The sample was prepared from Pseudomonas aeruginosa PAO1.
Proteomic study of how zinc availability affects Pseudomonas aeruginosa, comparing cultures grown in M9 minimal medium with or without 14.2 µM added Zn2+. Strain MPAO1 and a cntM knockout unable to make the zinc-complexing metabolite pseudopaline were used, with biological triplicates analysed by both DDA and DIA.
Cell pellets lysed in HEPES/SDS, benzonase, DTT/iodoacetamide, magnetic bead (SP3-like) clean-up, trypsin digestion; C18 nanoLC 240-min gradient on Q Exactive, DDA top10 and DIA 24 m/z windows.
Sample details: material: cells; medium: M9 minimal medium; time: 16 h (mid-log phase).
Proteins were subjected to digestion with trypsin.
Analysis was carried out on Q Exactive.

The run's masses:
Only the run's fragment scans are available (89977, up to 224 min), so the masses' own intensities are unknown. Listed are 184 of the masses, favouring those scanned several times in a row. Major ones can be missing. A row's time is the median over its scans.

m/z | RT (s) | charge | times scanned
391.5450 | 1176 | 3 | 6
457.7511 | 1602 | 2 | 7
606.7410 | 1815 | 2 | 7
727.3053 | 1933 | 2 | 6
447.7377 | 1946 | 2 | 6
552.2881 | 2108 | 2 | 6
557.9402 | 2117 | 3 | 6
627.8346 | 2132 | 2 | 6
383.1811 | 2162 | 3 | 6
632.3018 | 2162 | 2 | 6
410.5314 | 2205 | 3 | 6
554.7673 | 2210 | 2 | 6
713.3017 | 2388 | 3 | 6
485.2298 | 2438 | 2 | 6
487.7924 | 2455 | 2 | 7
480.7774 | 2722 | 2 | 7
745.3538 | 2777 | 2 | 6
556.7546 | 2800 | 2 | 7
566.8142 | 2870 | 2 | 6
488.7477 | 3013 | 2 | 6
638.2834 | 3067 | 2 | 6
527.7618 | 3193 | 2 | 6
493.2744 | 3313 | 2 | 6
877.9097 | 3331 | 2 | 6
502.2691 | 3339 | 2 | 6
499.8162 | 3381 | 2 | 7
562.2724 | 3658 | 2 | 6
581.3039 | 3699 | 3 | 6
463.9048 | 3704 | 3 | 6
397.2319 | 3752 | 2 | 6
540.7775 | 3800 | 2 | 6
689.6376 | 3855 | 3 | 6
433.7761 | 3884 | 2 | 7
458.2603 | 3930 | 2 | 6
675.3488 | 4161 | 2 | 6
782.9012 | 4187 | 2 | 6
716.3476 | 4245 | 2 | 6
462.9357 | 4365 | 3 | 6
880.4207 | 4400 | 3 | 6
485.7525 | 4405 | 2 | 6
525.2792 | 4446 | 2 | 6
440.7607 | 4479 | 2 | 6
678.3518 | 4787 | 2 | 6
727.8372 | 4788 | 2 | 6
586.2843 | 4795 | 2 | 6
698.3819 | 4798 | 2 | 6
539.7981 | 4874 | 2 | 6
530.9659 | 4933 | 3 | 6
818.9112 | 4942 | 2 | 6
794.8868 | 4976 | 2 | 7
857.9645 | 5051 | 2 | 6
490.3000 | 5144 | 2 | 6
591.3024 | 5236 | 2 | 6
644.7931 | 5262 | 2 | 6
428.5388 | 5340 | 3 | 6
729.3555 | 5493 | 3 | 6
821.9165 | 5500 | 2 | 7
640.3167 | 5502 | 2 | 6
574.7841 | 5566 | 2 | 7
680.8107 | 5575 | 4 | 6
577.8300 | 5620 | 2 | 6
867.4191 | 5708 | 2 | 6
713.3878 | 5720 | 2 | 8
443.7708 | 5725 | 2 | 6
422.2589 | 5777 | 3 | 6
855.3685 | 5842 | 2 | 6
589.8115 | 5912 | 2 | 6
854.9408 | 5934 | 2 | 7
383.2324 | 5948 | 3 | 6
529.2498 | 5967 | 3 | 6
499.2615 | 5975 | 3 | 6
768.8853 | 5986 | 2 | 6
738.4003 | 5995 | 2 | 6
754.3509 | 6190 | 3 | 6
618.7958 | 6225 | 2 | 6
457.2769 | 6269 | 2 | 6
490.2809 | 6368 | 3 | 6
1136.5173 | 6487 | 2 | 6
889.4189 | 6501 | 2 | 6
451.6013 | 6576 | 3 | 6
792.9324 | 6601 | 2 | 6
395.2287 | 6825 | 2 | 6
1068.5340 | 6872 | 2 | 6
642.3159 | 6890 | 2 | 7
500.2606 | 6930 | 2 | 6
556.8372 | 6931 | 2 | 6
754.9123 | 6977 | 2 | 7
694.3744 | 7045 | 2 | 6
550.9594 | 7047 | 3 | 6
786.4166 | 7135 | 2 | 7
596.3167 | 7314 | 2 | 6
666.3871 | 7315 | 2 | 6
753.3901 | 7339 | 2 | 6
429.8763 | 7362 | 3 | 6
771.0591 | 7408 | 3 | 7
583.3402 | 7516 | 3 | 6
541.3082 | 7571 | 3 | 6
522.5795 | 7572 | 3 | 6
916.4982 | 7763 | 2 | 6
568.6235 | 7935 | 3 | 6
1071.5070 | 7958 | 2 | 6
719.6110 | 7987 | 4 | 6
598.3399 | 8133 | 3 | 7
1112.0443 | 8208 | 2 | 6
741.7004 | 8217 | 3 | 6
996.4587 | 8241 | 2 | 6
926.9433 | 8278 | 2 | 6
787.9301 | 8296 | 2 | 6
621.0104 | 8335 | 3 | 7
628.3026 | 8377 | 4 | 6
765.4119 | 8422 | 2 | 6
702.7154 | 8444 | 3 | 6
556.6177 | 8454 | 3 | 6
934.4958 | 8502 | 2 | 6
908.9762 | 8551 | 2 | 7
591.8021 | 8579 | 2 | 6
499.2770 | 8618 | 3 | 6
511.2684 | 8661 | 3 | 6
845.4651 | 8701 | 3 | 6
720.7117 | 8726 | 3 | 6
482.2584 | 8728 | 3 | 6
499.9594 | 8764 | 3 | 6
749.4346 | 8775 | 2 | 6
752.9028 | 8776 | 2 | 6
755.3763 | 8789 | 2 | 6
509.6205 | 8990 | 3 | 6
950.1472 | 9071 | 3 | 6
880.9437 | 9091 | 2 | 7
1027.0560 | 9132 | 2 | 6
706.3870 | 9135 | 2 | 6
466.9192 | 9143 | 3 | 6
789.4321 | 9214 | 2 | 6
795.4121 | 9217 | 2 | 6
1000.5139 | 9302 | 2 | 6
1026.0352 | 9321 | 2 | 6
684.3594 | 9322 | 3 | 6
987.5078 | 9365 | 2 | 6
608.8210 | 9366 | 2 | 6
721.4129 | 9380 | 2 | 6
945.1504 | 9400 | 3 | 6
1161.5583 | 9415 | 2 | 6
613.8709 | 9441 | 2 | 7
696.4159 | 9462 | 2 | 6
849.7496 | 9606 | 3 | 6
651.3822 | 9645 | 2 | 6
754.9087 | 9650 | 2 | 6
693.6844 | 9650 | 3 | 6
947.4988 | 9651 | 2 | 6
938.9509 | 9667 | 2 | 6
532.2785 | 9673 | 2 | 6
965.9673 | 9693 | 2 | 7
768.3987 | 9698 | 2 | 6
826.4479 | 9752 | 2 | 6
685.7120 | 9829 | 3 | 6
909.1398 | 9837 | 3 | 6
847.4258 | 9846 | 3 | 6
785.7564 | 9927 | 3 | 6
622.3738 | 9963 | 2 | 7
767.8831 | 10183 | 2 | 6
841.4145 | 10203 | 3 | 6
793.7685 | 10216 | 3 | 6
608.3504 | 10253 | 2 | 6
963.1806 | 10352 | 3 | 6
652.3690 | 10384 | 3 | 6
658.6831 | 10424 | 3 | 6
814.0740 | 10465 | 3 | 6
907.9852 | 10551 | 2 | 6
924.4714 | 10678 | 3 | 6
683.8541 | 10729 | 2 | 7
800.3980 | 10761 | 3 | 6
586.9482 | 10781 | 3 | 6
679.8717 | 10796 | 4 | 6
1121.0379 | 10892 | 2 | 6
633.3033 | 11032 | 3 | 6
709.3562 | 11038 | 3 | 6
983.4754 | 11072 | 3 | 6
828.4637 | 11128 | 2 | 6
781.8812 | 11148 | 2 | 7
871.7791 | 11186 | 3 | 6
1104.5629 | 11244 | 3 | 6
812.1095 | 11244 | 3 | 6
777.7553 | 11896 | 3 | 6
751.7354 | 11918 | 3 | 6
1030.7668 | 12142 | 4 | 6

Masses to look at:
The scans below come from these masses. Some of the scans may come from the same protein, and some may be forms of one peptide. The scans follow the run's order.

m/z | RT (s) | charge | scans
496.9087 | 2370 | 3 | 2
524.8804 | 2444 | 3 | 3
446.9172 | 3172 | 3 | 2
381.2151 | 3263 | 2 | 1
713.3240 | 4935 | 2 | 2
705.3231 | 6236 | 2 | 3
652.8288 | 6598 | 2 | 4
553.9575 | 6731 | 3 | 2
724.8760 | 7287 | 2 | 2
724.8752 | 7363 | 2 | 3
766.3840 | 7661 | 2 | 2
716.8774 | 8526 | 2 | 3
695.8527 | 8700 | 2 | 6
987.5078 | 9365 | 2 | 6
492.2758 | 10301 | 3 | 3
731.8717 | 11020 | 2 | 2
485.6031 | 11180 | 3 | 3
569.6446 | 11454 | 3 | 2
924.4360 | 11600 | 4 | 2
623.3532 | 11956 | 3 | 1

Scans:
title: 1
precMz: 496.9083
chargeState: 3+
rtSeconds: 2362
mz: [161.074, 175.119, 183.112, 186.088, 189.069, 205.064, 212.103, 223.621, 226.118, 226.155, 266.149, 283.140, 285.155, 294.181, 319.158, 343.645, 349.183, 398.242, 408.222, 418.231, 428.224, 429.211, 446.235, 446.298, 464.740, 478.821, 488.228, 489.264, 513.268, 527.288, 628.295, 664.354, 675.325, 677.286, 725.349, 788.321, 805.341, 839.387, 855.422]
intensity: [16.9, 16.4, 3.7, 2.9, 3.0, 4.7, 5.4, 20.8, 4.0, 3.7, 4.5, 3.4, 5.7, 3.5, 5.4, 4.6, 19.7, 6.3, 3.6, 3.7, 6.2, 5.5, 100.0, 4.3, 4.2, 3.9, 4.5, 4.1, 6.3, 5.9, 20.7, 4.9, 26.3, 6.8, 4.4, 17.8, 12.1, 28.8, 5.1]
Best candidate: no reliable match

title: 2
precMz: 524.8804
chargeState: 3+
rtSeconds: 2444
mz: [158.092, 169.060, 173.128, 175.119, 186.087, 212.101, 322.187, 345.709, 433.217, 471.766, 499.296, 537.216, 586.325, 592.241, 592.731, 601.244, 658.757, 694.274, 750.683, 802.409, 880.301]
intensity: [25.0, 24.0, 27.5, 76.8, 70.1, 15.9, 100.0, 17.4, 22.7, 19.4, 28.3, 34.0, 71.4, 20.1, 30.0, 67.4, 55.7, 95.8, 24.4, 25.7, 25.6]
Best candidate: none found

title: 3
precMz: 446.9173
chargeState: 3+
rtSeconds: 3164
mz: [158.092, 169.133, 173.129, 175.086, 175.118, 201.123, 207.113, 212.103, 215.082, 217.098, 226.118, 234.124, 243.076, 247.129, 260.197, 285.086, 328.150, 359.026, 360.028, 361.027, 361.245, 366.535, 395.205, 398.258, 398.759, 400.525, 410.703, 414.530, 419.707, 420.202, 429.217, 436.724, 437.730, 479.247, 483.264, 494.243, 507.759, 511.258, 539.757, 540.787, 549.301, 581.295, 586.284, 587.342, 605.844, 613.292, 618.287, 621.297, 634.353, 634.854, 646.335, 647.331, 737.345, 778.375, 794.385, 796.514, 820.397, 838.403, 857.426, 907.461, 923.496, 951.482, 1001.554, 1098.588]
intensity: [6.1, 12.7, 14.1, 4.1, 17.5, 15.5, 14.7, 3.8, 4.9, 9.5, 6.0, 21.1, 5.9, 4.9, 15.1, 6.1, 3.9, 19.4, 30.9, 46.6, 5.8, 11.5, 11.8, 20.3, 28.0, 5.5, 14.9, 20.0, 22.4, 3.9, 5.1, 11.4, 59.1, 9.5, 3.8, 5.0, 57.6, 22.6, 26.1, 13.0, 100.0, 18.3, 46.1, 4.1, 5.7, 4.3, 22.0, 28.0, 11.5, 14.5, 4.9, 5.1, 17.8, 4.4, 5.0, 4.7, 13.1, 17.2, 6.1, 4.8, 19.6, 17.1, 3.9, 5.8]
Best candidate: AGLPQREPETLK, 99%
Source protein: Isoleucine--tRNA ligase (ileS, Q9HVM4)
Fragment annotation:
- y2, 260.197
- y3, 361.245
- y9+++, 366.535
- y9-NH3++, 540.787
- y9++, 549.301
- y5, 587.342
- y10++, 605.844
- y11++, 634.353
- y11++ iso1, 634.854

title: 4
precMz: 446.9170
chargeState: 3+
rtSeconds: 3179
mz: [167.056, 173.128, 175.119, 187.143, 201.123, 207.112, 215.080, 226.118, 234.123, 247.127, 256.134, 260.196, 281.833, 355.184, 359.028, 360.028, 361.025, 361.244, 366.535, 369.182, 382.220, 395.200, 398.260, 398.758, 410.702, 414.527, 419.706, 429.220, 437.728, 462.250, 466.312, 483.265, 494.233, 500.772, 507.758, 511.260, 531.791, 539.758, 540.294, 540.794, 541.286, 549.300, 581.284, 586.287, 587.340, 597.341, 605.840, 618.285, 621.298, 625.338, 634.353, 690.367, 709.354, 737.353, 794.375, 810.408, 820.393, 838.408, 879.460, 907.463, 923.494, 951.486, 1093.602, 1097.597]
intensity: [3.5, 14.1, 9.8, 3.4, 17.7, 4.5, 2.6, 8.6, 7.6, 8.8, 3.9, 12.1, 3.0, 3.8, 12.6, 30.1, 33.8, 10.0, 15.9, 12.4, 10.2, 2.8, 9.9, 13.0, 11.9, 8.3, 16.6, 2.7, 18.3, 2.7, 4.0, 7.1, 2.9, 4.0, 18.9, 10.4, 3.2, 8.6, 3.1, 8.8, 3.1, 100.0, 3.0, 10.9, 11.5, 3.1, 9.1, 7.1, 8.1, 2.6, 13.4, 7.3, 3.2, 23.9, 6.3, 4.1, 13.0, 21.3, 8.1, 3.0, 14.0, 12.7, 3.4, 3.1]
The same precursor as scan 3 and at about the same time. Recurring here: that scan's y2, y3, y5, y9++, y9+++, y10++ and y11++.
Best candidate: AGLPQREPETLK, 99%
Source protein: Isoleucine--tRNA ligase (ileS, Q9HVM4)
Fragment annotation:
- y2, 260.196
- y3, 361.244
- y9+++, 366.535
- internal PQR, 382.220
- y8++, 500.772
- internal PQRE, 511.260
- y9-H2O++, 540.294
- y9-NH3++, 540.794
- y9++, 549.300
- y5, 587.340
- y10++, 605.840
- y11-H2O++, 625.338
- y11++, 634.353
- internal PQREPE, 737.353
- y9, 1097.597

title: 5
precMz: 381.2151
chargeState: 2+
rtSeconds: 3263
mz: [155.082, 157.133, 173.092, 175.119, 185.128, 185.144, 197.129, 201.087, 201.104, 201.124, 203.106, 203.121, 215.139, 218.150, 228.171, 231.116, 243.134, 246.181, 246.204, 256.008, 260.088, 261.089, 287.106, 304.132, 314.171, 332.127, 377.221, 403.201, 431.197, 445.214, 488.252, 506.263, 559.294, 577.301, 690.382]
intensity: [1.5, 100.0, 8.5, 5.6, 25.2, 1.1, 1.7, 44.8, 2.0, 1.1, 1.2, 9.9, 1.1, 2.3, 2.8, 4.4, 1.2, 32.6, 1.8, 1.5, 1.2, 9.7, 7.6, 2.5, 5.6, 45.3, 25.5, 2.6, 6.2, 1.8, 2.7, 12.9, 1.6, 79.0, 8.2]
Best candidate: ALAEMVK, 99%
Source protein: Isoleucine--tRNA ligase (ileS, Q9HVM4)
Fragment annotation:
- a2, 157.133
- internal AE-CO, 173.092
- b2, 185.128
- internal AE, 201.087
- internal MV-CO, 203.121
- a3, 228.171
- internal MV, 231.116
- y2, 246.181
- internal EM, 261.089
- internal LAE, 314.171
- internal AEM, 332.127
- y3, 377.221
- internal AEMV, 431.197
- internal LAEM, 445.214
- y4-H2O, 488.252
- y4, 506.263
- y5-H2O, 559.294
- y5, 577.301
- y6, 690.382

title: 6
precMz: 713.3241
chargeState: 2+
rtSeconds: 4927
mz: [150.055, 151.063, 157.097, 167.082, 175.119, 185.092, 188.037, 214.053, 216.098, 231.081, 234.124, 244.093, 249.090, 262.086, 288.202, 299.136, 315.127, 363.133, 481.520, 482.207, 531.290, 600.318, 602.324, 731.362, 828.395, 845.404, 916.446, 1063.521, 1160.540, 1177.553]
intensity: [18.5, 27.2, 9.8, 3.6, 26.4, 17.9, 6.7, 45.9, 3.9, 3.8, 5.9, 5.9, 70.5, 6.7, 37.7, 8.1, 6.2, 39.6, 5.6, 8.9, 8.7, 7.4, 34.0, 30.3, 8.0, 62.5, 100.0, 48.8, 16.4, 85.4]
Best candidate: TM[Oxidation]NFANEANEIR, 99%
Source protein: Isoleucine--tRNA ligase (ileS, Q9HVM4)
Fragment annotation:
- y1, 175.119
- b2-CH4SO, 185.092
- internal NE-CO, 216.098
- b2-H2O, 231.081
- internal NE, 244.093
- b2, 249.090
- internal M[Oxidation]N, 262.086
- y2, 288.202
- b3-CH4SO, 299.136
- internal ANE, 315.127
- b3, 363.133
- y4, 531.290
- y5, 602.324
- y6, 731.362
- y7-NH3, 828.395
- y7, 845.404
- y8, 916.446
- y9, 1063.521
- y10-NH3, 1160.540
- y10, 1177.553

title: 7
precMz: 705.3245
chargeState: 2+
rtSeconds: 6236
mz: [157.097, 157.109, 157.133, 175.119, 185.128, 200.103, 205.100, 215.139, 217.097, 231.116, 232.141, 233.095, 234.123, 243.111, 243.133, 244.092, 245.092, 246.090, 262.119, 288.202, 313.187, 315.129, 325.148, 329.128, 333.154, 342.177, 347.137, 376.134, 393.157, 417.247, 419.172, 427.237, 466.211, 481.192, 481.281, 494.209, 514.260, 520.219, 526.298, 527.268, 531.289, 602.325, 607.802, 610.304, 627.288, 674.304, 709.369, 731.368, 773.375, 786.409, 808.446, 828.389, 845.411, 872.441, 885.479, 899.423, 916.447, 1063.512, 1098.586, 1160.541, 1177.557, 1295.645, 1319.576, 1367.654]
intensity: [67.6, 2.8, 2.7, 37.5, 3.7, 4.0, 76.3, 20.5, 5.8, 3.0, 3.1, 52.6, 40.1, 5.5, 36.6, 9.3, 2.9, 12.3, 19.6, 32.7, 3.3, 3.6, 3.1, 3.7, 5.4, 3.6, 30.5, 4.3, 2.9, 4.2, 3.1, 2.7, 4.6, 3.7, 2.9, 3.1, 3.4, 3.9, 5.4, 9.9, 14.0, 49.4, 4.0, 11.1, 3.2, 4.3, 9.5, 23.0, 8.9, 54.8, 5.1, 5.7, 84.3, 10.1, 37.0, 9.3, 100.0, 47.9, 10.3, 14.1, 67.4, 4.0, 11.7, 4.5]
Relative to scan 6, the neutral mass is about 16.00 Da lighter. Shared peaks include scan 6's y2, y4, y5, y6, y7, y8, y9 and y10. Moved by the same mass: that scan's b2 to 233.095, b3 to 347.137.
Best candidate: TMNFANEANEIR, 99%
Source protein: Isoleucine--tRNA ligase (ileS, Q9HVM4)
Fragment annotation:
- y1-H2O, 157.109
- y1, 175.119
- a2, 205.100
- internal EI-CO, 215.139
- b2, 233.095
- internal NF-CO, 234.123
- internal EI, 243.133
- internal NE, 244.092
- internal MN, 246.090
- internal NF, 262.119
- y2, 288.202
- internal ANE, 315.129
- b3-H2O, 329.128
- internal NFA, 333.154
- b3, 347.137
- internal MNF, 393.157
- y3, 417.247
- a4, 466.211
- b4, 494.209
- y4-NH3, 514.260
- y4, 531.289
- y5, 602.325
- y6, 731.368
- y7-NH3, 828.389
- y7, 845.411
- y8-NH3, 899.423
- y8, 916.447
- y9, 1063.512
- y10-NH3, 1160.541
- y10, 1177.557

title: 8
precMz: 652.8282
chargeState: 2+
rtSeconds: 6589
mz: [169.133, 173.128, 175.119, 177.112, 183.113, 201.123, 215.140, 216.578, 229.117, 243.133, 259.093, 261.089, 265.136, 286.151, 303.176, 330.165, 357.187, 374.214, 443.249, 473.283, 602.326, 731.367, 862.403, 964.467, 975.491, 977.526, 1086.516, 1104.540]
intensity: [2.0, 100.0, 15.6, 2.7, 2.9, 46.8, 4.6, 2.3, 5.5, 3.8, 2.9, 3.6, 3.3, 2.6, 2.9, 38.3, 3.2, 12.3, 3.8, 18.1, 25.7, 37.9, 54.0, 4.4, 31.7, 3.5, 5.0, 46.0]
Best candidate: TVELMEEVAQR, 99%
Source protein: Isoleucine--tRNA ligase (ileS, Q9HVM4)
Fragment annotation:
- a2, 173.128
- y1, 175.119
- b2-H2O, 183.113
- b2, 201.123
- internal EL-CO, 215.140
- internal VE, 229.117
- internal EL, 243.133
- internal EE, 259.093
- internal ME, 261.089
- y2-NH3, 286.151
- y2, 303.176
- b3, 330.165
- y3-NH3, 357.187
- y3, 374.214
- b4, 443.249
- y4, 473.283
- y5, 602.326
- y6, 731.367
- y7, 862.403
- y8, 975.491
- y9-H2O, 1086.516
- y9, 1104.540

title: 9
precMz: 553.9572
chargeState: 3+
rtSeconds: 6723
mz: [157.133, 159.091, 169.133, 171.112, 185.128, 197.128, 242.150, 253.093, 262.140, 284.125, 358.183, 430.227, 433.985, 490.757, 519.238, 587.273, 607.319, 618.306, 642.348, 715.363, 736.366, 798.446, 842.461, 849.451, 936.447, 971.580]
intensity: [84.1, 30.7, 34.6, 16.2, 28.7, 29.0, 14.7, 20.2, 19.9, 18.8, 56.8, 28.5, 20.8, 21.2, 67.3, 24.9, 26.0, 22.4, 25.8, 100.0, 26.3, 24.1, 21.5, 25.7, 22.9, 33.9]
Best candidate: KSPTIDVGFPVADADK, 90%
Source protein: Isoleucine--tRNA ligase (ileS, Q9HVM4)
Fragment annotation:
- y2, 262.140
- y7++, 358.183
- y5, 519.238
- y6, 618.306
- b6, 642.348
- y7, 715.363
- b8, 798.446

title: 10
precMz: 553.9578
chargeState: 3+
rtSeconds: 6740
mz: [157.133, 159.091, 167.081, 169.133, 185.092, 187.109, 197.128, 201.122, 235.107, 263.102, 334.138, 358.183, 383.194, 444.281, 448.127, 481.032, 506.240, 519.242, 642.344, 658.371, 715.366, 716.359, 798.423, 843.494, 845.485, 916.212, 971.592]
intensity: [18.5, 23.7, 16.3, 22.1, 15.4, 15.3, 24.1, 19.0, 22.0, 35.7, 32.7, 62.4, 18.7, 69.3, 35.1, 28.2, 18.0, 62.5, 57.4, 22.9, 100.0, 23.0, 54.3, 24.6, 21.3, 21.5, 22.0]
Same precursor as scan 9 and at about the same time. The peaks in common include scan 9's b6, y5, y7 and y7++.
Best candidate: KSPTIDVGFPVADADK, 90%
Source protein: Isoleucine--tRNA ligase (ileS, Q9HVM4)
Fragment annotation:
- y7++, 358.183
- internal PVAD, 383.194
- y5, 519.242
- b6, 642.344
- y7, 715.366
- b8, 798.423

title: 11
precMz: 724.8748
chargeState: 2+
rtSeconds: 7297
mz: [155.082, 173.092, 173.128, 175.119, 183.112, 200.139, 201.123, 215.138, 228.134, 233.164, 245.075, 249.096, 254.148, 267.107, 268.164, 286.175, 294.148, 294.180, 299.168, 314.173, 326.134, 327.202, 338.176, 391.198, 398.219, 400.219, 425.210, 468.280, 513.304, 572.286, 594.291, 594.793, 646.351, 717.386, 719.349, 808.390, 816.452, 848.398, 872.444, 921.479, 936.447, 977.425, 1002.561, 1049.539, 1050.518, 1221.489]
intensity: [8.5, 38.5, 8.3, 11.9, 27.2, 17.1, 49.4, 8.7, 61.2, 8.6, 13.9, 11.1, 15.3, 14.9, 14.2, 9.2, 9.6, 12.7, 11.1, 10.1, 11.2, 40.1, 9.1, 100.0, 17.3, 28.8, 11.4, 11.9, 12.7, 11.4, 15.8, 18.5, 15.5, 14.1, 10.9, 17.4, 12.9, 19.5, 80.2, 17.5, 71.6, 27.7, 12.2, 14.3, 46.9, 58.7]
Best candidate: ATLNLPETAFPM[Oxidation]K, 99%
Source protein: Isoleucine--tRNA ligase (ileS, Q9HVM4)
Fragment annotation:
- b2-H2O, 155.082
- b2, 173.092
- b3-H2O, 268.164
- b3, 286.175
- y2, 294.148
- y3-CH4SO, 327.202
- y3, 391.198
- b4, 400.219
- b5, 513.304
- y6-CH4SO, 646.351
- y8-CH4SO, 872.444
- y8, 936.447
- y9, 1049.539

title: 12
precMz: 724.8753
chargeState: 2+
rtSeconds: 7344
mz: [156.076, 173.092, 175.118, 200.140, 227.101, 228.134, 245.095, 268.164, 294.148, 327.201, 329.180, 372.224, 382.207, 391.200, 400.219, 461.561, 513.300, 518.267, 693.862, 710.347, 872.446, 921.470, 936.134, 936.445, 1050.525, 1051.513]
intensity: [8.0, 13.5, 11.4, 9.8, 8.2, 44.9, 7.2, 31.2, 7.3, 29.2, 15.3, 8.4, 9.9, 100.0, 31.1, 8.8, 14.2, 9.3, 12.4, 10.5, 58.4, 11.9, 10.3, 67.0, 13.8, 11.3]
The same precursor as scan 11. Shared peaks include that scan's b2, b4, b5, y2, y3 and y8.
Best candidate: ATLNLPETAFPM[Oxidation]K, 99%
Source protein: Isoleucine--tRNA ligase (ileS, Q9HVM4)
Fragment annotation:
- b2, 173.092
- internal LN-CO, 200.140
- internal PE, 227.101
- internal LN, 228.134
- internal PM[Oxidation], 245.095
- b3-H2O, 268.164
- y2, 294.148
- y3-CH4SO, 327.201
- internal TLN, 329.180
- a4, 372.224
- b4-H2O, 382.207
- y3, 391.200
- b4, 400.219
- b5, 513.300
- y6, 710.347
- y8-CH4SO, 872.446
- y8, 936.445

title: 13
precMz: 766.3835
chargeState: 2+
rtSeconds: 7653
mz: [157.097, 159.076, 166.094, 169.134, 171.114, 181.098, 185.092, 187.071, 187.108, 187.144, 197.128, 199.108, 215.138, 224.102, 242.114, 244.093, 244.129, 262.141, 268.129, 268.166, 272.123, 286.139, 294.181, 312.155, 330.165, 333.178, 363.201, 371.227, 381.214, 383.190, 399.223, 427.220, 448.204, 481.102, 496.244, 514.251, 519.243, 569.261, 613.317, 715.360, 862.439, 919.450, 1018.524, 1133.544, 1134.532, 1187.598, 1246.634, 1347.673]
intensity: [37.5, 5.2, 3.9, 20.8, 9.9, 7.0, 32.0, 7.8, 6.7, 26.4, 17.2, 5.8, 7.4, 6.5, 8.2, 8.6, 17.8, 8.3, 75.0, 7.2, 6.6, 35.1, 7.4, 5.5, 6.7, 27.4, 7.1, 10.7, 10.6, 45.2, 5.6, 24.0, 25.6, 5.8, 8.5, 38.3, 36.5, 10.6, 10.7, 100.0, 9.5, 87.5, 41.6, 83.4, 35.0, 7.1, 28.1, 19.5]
Compared with scan 9, the neutral mass is about 128.10 Da lighter. Recurring here: scan 9's y2, y5 and y7. Shifted by that mass: scan 9's b6 to 514.251 (b5 here).
Best candidate: SPTIDVGFPVADADK, 99%
Source protein: Isoleucine--tRNA ligase (ileS, Q9HVM4)
Fragment annotation:
- a2, 157.097
- internal AD-CO, 159.076
- internal PV-CO, 169.134
- internal VA, 171.114
- internal PT-H2O, 181.098
- b2, 185.092
- internal AD, 187.071
- internal TI-CO, 187.144
- internal PV, 197.128
- internal PT, 199.108
- internal TI, 215.138
- y2-H2O, 244.129
- y2, 262.141
- b3-H2O, 268.129
- internal PVA, 268.166
- internal DVG, 272.123
- b3, 286.139
- internal TID-H2O, 312.155
- internal TID, 330.165
- y3, 333.178
- a4, 371.227
- b4-H2O, 381.214
- internal PVAD, 383.190
- b4, 399.223
- internal PTID, 427.220
- y4, 448.204
- b5-H2O, 496.244
- b5, 514.251
- y5, 519.243
- b6, 613.317
- y7, 715.360
- y8, 862.439
- y9, 919.450
- y10, 1018.524
- y11, 1133.544
- y12, 1246.634
- y13, 1347.673

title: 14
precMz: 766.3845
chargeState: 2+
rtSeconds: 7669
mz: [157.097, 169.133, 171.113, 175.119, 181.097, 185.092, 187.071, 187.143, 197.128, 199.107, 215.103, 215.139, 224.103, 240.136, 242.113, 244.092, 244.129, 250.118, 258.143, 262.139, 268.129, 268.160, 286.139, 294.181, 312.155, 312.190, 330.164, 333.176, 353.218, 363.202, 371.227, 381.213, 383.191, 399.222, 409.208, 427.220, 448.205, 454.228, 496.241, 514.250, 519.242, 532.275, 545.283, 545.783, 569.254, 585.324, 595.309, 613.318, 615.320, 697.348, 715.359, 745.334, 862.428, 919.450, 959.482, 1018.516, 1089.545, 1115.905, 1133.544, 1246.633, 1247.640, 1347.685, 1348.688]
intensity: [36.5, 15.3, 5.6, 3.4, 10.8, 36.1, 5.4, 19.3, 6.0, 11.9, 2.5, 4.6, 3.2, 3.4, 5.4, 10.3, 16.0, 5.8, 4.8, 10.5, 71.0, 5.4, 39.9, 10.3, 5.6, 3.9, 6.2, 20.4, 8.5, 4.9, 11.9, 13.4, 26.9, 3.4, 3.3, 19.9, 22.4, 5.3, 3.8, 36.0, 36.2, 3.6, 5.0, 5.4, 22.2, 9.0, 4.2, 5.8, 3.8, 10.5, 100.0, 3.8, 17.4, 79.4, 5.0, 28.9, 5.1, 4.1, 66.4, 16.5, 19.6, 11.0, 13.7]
The same precursor as scan 13 and at about the same time. Shared peaks include scan 13's y5, y7, y8, y9, y10, y11, y12 and y13.
Best candidate: SPTIDVGFPVADADK, 99%
Source protein: Isoleucine--tRNA ligase (ileS, Q9HVM4)
Fragment annotation:
- a2, 157.097
- internal PV-CO, 169.133
- internal VA, 171.113
- internal PT-H2O, 181.097
- b2, 185.092
- internal AD, 187.071
- internal TI-CO, 187.143
- internal PV, 197.128
- internal PT, 199.107
- internal DV, 215.103
- internal TI, 215.139
- y2-H2O, 244.129
- a3, 258.143
- y2, 262.139
- b3-H2O, 268.129
- b3, 286.139
- internal PTI-H2O, 294.181
- internal TID-H2O, 312.155
- internal PTI, 312.190
- internal TID, 330.164
- y3, 333.176
- a4, 371.227
- b4-H2O, 381.213
- internal PVAD, 383.191
- b4, 399.222
- internal PTID, 427.220
- y4, 448.205
- internal PVADA, 454.228
- b5-H2O, 496.241
- b5, 514.250
- y5, 519.242
- internal PVADAD, 569.254
- a6, 585.324
- b6-H2O, 595.309
- b6, 613.318
- y7-H2O, 697.348
- y7, 715.359
- y8, 862.428
- y9, 919.450
- y10, 1018.516
- y11, 1133.544
- y12, 1246.633
- y12 iso1, 1247.640
- y13, 1347.685
- y13 iso1, 1348.688

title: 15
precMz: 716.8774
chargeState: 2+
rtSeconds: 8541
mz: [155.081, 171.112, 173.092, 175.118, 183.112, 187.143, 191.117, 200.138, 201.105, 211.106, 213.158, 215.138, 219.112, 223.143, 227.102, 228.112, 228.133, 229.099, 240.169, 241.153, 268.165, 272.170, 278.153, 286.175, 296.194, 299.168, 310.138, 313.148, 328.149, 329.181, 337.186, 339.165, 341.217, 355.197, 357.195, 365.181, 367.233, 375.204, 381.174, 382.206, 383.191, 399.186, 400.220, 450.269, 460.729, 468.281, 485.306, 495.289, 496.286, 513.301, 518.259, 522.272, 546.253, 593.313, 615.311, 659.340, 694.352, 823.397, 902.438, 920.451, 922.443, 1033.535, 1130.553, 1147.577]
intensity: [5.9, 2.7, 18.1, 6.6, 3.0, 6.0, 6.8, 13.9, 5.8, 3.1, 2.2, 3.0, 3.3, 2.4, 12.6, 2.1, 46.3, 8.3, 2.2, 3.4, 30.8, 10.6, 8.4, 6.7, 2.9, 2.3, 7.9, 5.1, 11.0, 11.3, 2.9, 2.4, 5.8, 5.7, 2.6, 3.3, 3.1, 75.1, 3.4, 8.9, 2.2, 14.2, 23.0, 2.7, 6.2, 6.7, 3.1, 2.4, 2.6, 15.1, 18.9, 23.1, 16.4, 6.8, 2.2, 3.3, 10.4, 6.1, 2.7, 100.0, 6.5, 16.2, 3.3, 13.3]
Compared with scan 11, this peptide measures about 15.99 Da lighter. Shared peaks include scan 11's b2, b3, b4 and b5. Moved by the same mass: scan 11's y2 to 278.153, y3 to 375.204, y8 to 920.451, y9 to 1033.535.
Best candidate: ATLNLPETAFPMK, 99%
Source protein: Isoleucine--tRNA ligase (ileS, Q9HVM4)
Fragment annotation:
- b2-H2O, 155.081
- b2, 173.092
- internal TL-CO, 187.143
- internal AF-CO, 191.117
- internal LN-CO, 200.138
- internal PM-CO, 201.105
- internal TL, 215.138
- internal AF, 219.112
- internal PE, 227.102
- internal LN, 228.133
- internal PM, 229.099
- b3-H2O, 268.165
- y2, 278.153
- b3, 286.175
- internal PET-H2O, 310.138
- internal PET, 328.149
- internal TLN, 329.181
- y6-NH3++, 339.165
- internal LNL, 341.217
- y3-H2O, 357.195
- y3, 375.204
- b4-H2O, 382.206
- b4-NH3, 383.191
- internal PETA, 399.186
- b4, 400.220
- y8++, 460.729
- a5, 485.306
- b5-H2O, 495.289
- b5, 513.301
- y4, 522.272
- internal PETAF, 546.253
- y5, 593.313
- y6, 694.352
- y7, 823.397
- y8-H2O, 902.438
- y8, 920.451
- y9, 1033.535
- y10-NH3, 1130.553
- y10, 1147.577

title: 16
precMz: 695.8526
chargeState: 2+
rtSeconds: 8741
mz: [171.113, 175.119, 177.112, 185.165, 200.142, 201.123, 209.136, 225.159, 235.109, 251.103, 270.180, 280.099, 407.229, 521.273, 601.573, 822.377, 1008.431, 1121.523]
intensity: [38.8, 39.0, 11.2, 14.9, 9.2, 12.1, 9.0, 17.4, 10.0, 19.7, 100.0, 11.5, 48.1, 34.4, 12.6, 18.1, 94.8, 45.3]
Best candidate: LGVLGEWDNPYK, 99%
Source protein: Isoleucine--tRNA ligase (ileS, Q9HVM4)
Fragment annotation:
- b2, 171.113
- b3, 270.180
- y3, 407.229
- y4, 521.273
- y6, 822.377
- y8, 1008.431
- y9, 1121.523

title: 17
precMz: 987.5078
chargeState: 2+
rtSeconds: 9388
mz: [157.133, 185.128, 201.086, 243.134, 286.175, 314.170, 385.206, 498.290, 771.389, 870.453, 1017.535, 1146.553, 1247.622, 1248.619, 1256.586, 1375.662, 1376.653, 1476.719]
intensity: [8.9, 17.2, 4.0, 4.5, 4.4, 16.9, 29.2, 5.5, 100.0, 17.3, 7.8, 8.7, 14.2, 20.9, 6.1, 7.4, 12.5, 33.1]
Best candidate: ALEAITQTEFVPGWGQAR, 99%
Source protein: Isoleucine--tRNA ligase (ileS, Q9HVM4)
Fragment annotation:
- a2, 157.133
- b2, 185.128
- internal EA, 201.086
- internal LE, 243.134
- a3, 286.175
- b3, 314.170
- b4, 385.206
- b5, 498.290
- y7, 771.389
- y8, 870.453
- y9, 1017.535
- y10, 1146.553
- y11, 1247.622
- y11 iso1, 1248.619
- y12, 1375.662
- y13, 1476.719

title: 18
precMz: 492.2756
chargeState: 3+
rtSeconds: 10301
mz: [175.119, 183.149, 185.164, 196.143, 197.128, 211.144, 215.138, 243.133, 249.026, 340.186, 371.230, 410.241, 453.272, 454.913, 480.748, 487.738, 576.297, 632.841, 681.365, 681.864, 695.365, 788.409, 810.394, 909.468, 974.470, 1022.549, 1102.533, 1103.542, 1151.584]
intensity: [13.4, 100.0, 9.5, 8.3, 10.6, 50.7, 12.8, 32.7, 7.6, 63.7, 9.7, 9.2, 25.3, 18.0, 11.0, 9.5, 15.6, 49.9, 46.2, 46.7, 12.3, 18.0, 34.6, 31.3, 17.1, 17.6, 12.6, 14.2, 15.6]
Best candidate: unassigned

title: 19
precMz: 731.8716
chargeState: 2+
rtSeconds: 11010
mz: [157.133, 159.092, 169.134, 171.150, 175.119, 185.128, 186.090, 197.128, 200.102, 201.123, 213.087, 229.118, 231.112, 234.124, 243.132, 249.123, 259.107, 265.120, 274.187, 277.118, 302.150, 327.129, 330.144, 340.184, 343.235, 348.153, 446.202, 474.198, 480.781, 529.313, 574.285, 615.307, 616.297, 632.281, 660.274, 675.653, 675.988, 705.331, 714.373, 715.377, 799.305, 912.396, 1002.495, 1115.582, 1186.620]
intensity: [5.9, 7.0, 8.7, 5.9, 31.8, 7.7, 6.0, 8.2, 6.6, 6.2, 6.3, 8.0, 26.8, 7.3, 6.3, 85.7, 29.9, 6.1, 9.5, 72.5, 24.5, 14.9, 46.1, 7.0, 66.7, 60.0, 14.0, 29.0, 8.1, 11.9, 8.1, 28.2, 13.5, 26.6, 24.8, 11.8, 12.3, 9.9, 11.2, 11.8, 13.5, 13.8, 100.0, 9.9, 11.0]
Best candidate: EFALPDNFWPVK, 90%
Source protein: Uncharacterized protein (PA3238, Q9HZ02)
Fragment annotation:
- internal AL-CO, 157.133
- W immonium, 159.092
- internal PV-CO, 169.134
- internal AL, 185.128
- internal PV, 197.128
- internal PD, 213.087
- a2, 249.123
- b2-H2O, 259.107
- b2, 277.118
- internal PDN, 327.129
- b3-H2O, 330.144
- y3, 343.235
- b3, 348.153
- internal PDNF, 474.198
- y4, 529.313
- internal PDNFW, 660.274
- y8, 1002.495
- y9, 1115.582
- y10, 1186.620

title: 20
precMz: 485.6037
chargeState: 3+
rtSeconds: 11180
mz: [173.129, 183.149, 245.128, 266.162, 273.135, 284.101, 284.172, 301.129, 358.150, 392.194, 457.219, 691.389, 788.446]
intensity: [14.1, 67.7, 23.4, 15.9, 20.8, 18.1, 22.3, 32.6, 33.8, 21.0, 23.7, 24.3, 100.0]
Best candidate: NWGVPIPFFLHK, 99%
Source protein: Isoleucine--tRNA ligase (ileS, Q9HVM4)
Fragment annotation:
- internal PF, 245.128
- y2-H2O, 266.162
- a2, 273.135
- b2-NH3, 284.101
- y2, 284.172
- b2, 301.129
- b3, 358.150
- internal PFF, 392.194
- b4, 457.219
- y5, 691.389
- y6, 788.446

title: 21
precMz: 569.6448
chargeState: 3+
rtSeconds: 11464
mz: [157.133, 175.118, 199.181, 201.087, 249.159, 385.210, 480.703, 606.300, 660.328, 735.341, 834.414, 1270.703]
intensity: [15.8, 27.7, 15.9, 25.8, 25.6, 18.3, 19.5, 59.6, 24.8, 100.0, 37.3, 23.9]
Best candidate: YLVLAEALVESC[Carbamidomethyl]LAR, 90%
Source protein: Isoleucine--tRNA ligase (ileS, Q9HVM4)
Fragment annotation:
- y1, 175.118
- internal AE, 201.087
- a2, 249.159
- internal LAEA, 385.210
- y5, 606.300
- y6, 735.341
- y7, 834.414

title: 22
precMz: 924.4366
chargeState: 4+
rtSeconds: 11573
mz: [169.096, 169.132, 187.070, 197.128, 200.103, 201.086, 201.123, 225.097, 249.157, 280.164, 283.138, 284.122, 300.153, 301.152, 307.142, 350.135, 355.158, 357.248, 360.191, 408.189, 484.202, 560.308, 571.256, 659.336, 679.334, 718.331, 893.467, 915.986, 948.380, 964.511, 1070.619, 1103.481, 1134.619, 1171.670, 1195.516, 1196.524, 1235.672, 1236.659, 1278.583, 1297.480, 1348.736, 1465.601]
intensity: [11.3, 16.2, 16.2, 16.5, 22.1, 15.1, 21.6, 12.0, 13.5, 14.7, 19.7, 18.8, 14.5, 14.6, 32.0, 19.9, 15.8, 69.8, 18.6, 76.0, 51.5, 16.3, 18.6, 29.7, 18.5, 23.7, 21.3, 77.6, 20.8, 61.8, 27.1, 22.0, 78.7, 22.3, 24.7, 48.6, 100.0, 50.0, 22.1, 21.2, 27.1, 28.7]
Best candidate: LSPVYLADYVALDAGTGIVHSSPAYGEDDFYTC[Carbamidomethyl]K, 90%
Source protein: Isoleucine--tRNA ligase (ileS, Q9HVM4)
Fragment annotation:
- b2, 201.123
- b3-H2O, 280.164
- internal LAD, 300.153
- y2, 307.142
- internal ADY, 350.135
- internal PVY, 360.191
- y3, 408.189
- b5, 560.308
- y4, 571.256
- internal PVYLAD, 659.336
- y5, 718.331
- y7, 948.380
- y22++, 1195.516
- y24-H2O++, 1278.583
- y10, 1297.480
- y12, 1465.601

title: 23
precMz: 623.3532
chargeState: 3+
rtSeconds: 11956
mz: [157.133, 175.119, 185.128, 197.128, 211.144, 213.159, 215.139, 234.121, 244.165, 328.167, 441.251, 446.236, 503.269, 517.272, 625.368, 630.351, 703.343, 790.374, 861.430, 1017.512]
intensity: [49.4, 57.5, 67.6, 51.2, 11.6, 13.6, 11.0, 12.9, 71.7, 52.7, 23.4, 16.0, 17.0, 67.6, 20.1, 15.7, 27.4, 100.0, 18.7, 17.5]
Best candidate: ALLPVMLLGAVSAEQMPK, 90%
Source protein: Twin-arginine translocation pathway signal protein (PA0365, Q9I6C9)
Fragment annotation:
- a2, 157.133
- b2, 185.128
- internal PV, 197.128
- internal LP, 211.144
- y2, 244.165
- internal PVM, 328.167
- internal LPVM, 441.251
- y4, 503.269
- b6, 625.368
- y6, 703.343
- y7, 790.374

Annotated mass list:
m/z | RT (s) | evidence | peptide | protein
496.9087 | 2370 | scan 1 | no label | -
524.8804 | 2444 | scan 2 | no label | -
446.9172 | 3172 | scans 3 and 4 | AGLPQREPETLK | ileS
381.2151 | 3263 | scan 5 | ALAEMVK | ileS
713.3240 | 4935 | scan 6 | TM[Oxidation]NFANEANEIR | ileS
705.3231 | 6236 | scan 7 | TMNFANEANEIR | ileS
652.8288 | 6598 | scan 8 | TVELMEEVAQR | ileS
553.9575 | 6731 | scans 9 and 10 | KSPTIDVGFPVADADK | ileS
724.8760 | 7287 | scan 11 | ATLNLPETAFPM[Oxidation]K | ileS
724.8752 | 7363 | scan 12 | ATLNLPETAFPM[Oxidation]K | ileS
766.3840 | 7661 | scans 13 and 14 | SPTIDVGFPVADADK | ileS
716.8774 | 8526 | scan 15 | ATLNLPETAFPMK | ileS
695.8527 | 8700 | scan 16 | LGVLGEWDNPYK | ileS
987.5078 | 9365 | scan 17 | ALEAITQTEFVPGWGQAR | ileS
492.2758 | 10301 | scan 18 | no label | -
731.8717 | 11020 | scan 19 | EFALPDNFWPVK | Uncharacterized protein (Q9HZ02)
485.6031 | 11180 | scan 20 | NWGVPIPFFLHK | ileS
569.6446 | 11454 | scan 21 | YLVLAEALVESC[Carbamidomethyl]LAR | ileS
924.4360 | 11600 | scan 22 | LSPVYLADYVALDAGTGIVHSSPAYGEDDFYTC[Carbamidomethyl]K | ileS
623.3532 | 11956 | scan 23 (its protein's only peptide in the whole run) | ALLPVMLLGAVSAEQMPK | Twin-arginine translocation pathway signal protein (Q9I6C9) (rests on one peptide)

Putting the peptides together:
- Scans 3, 4, 5, 6, 7, 8, 9, 10, 11, 12, 13, 14, 15, 16, 17, 20, 21 and 22: 12 peptides of Isoleucine--tRNA ligase (ileS, Q9HVM4). These scans cover residues 6-30, 141-171, 203-218, 267-281, 310-343, 437-454, 472-483 and 492-502 of its 943 residues.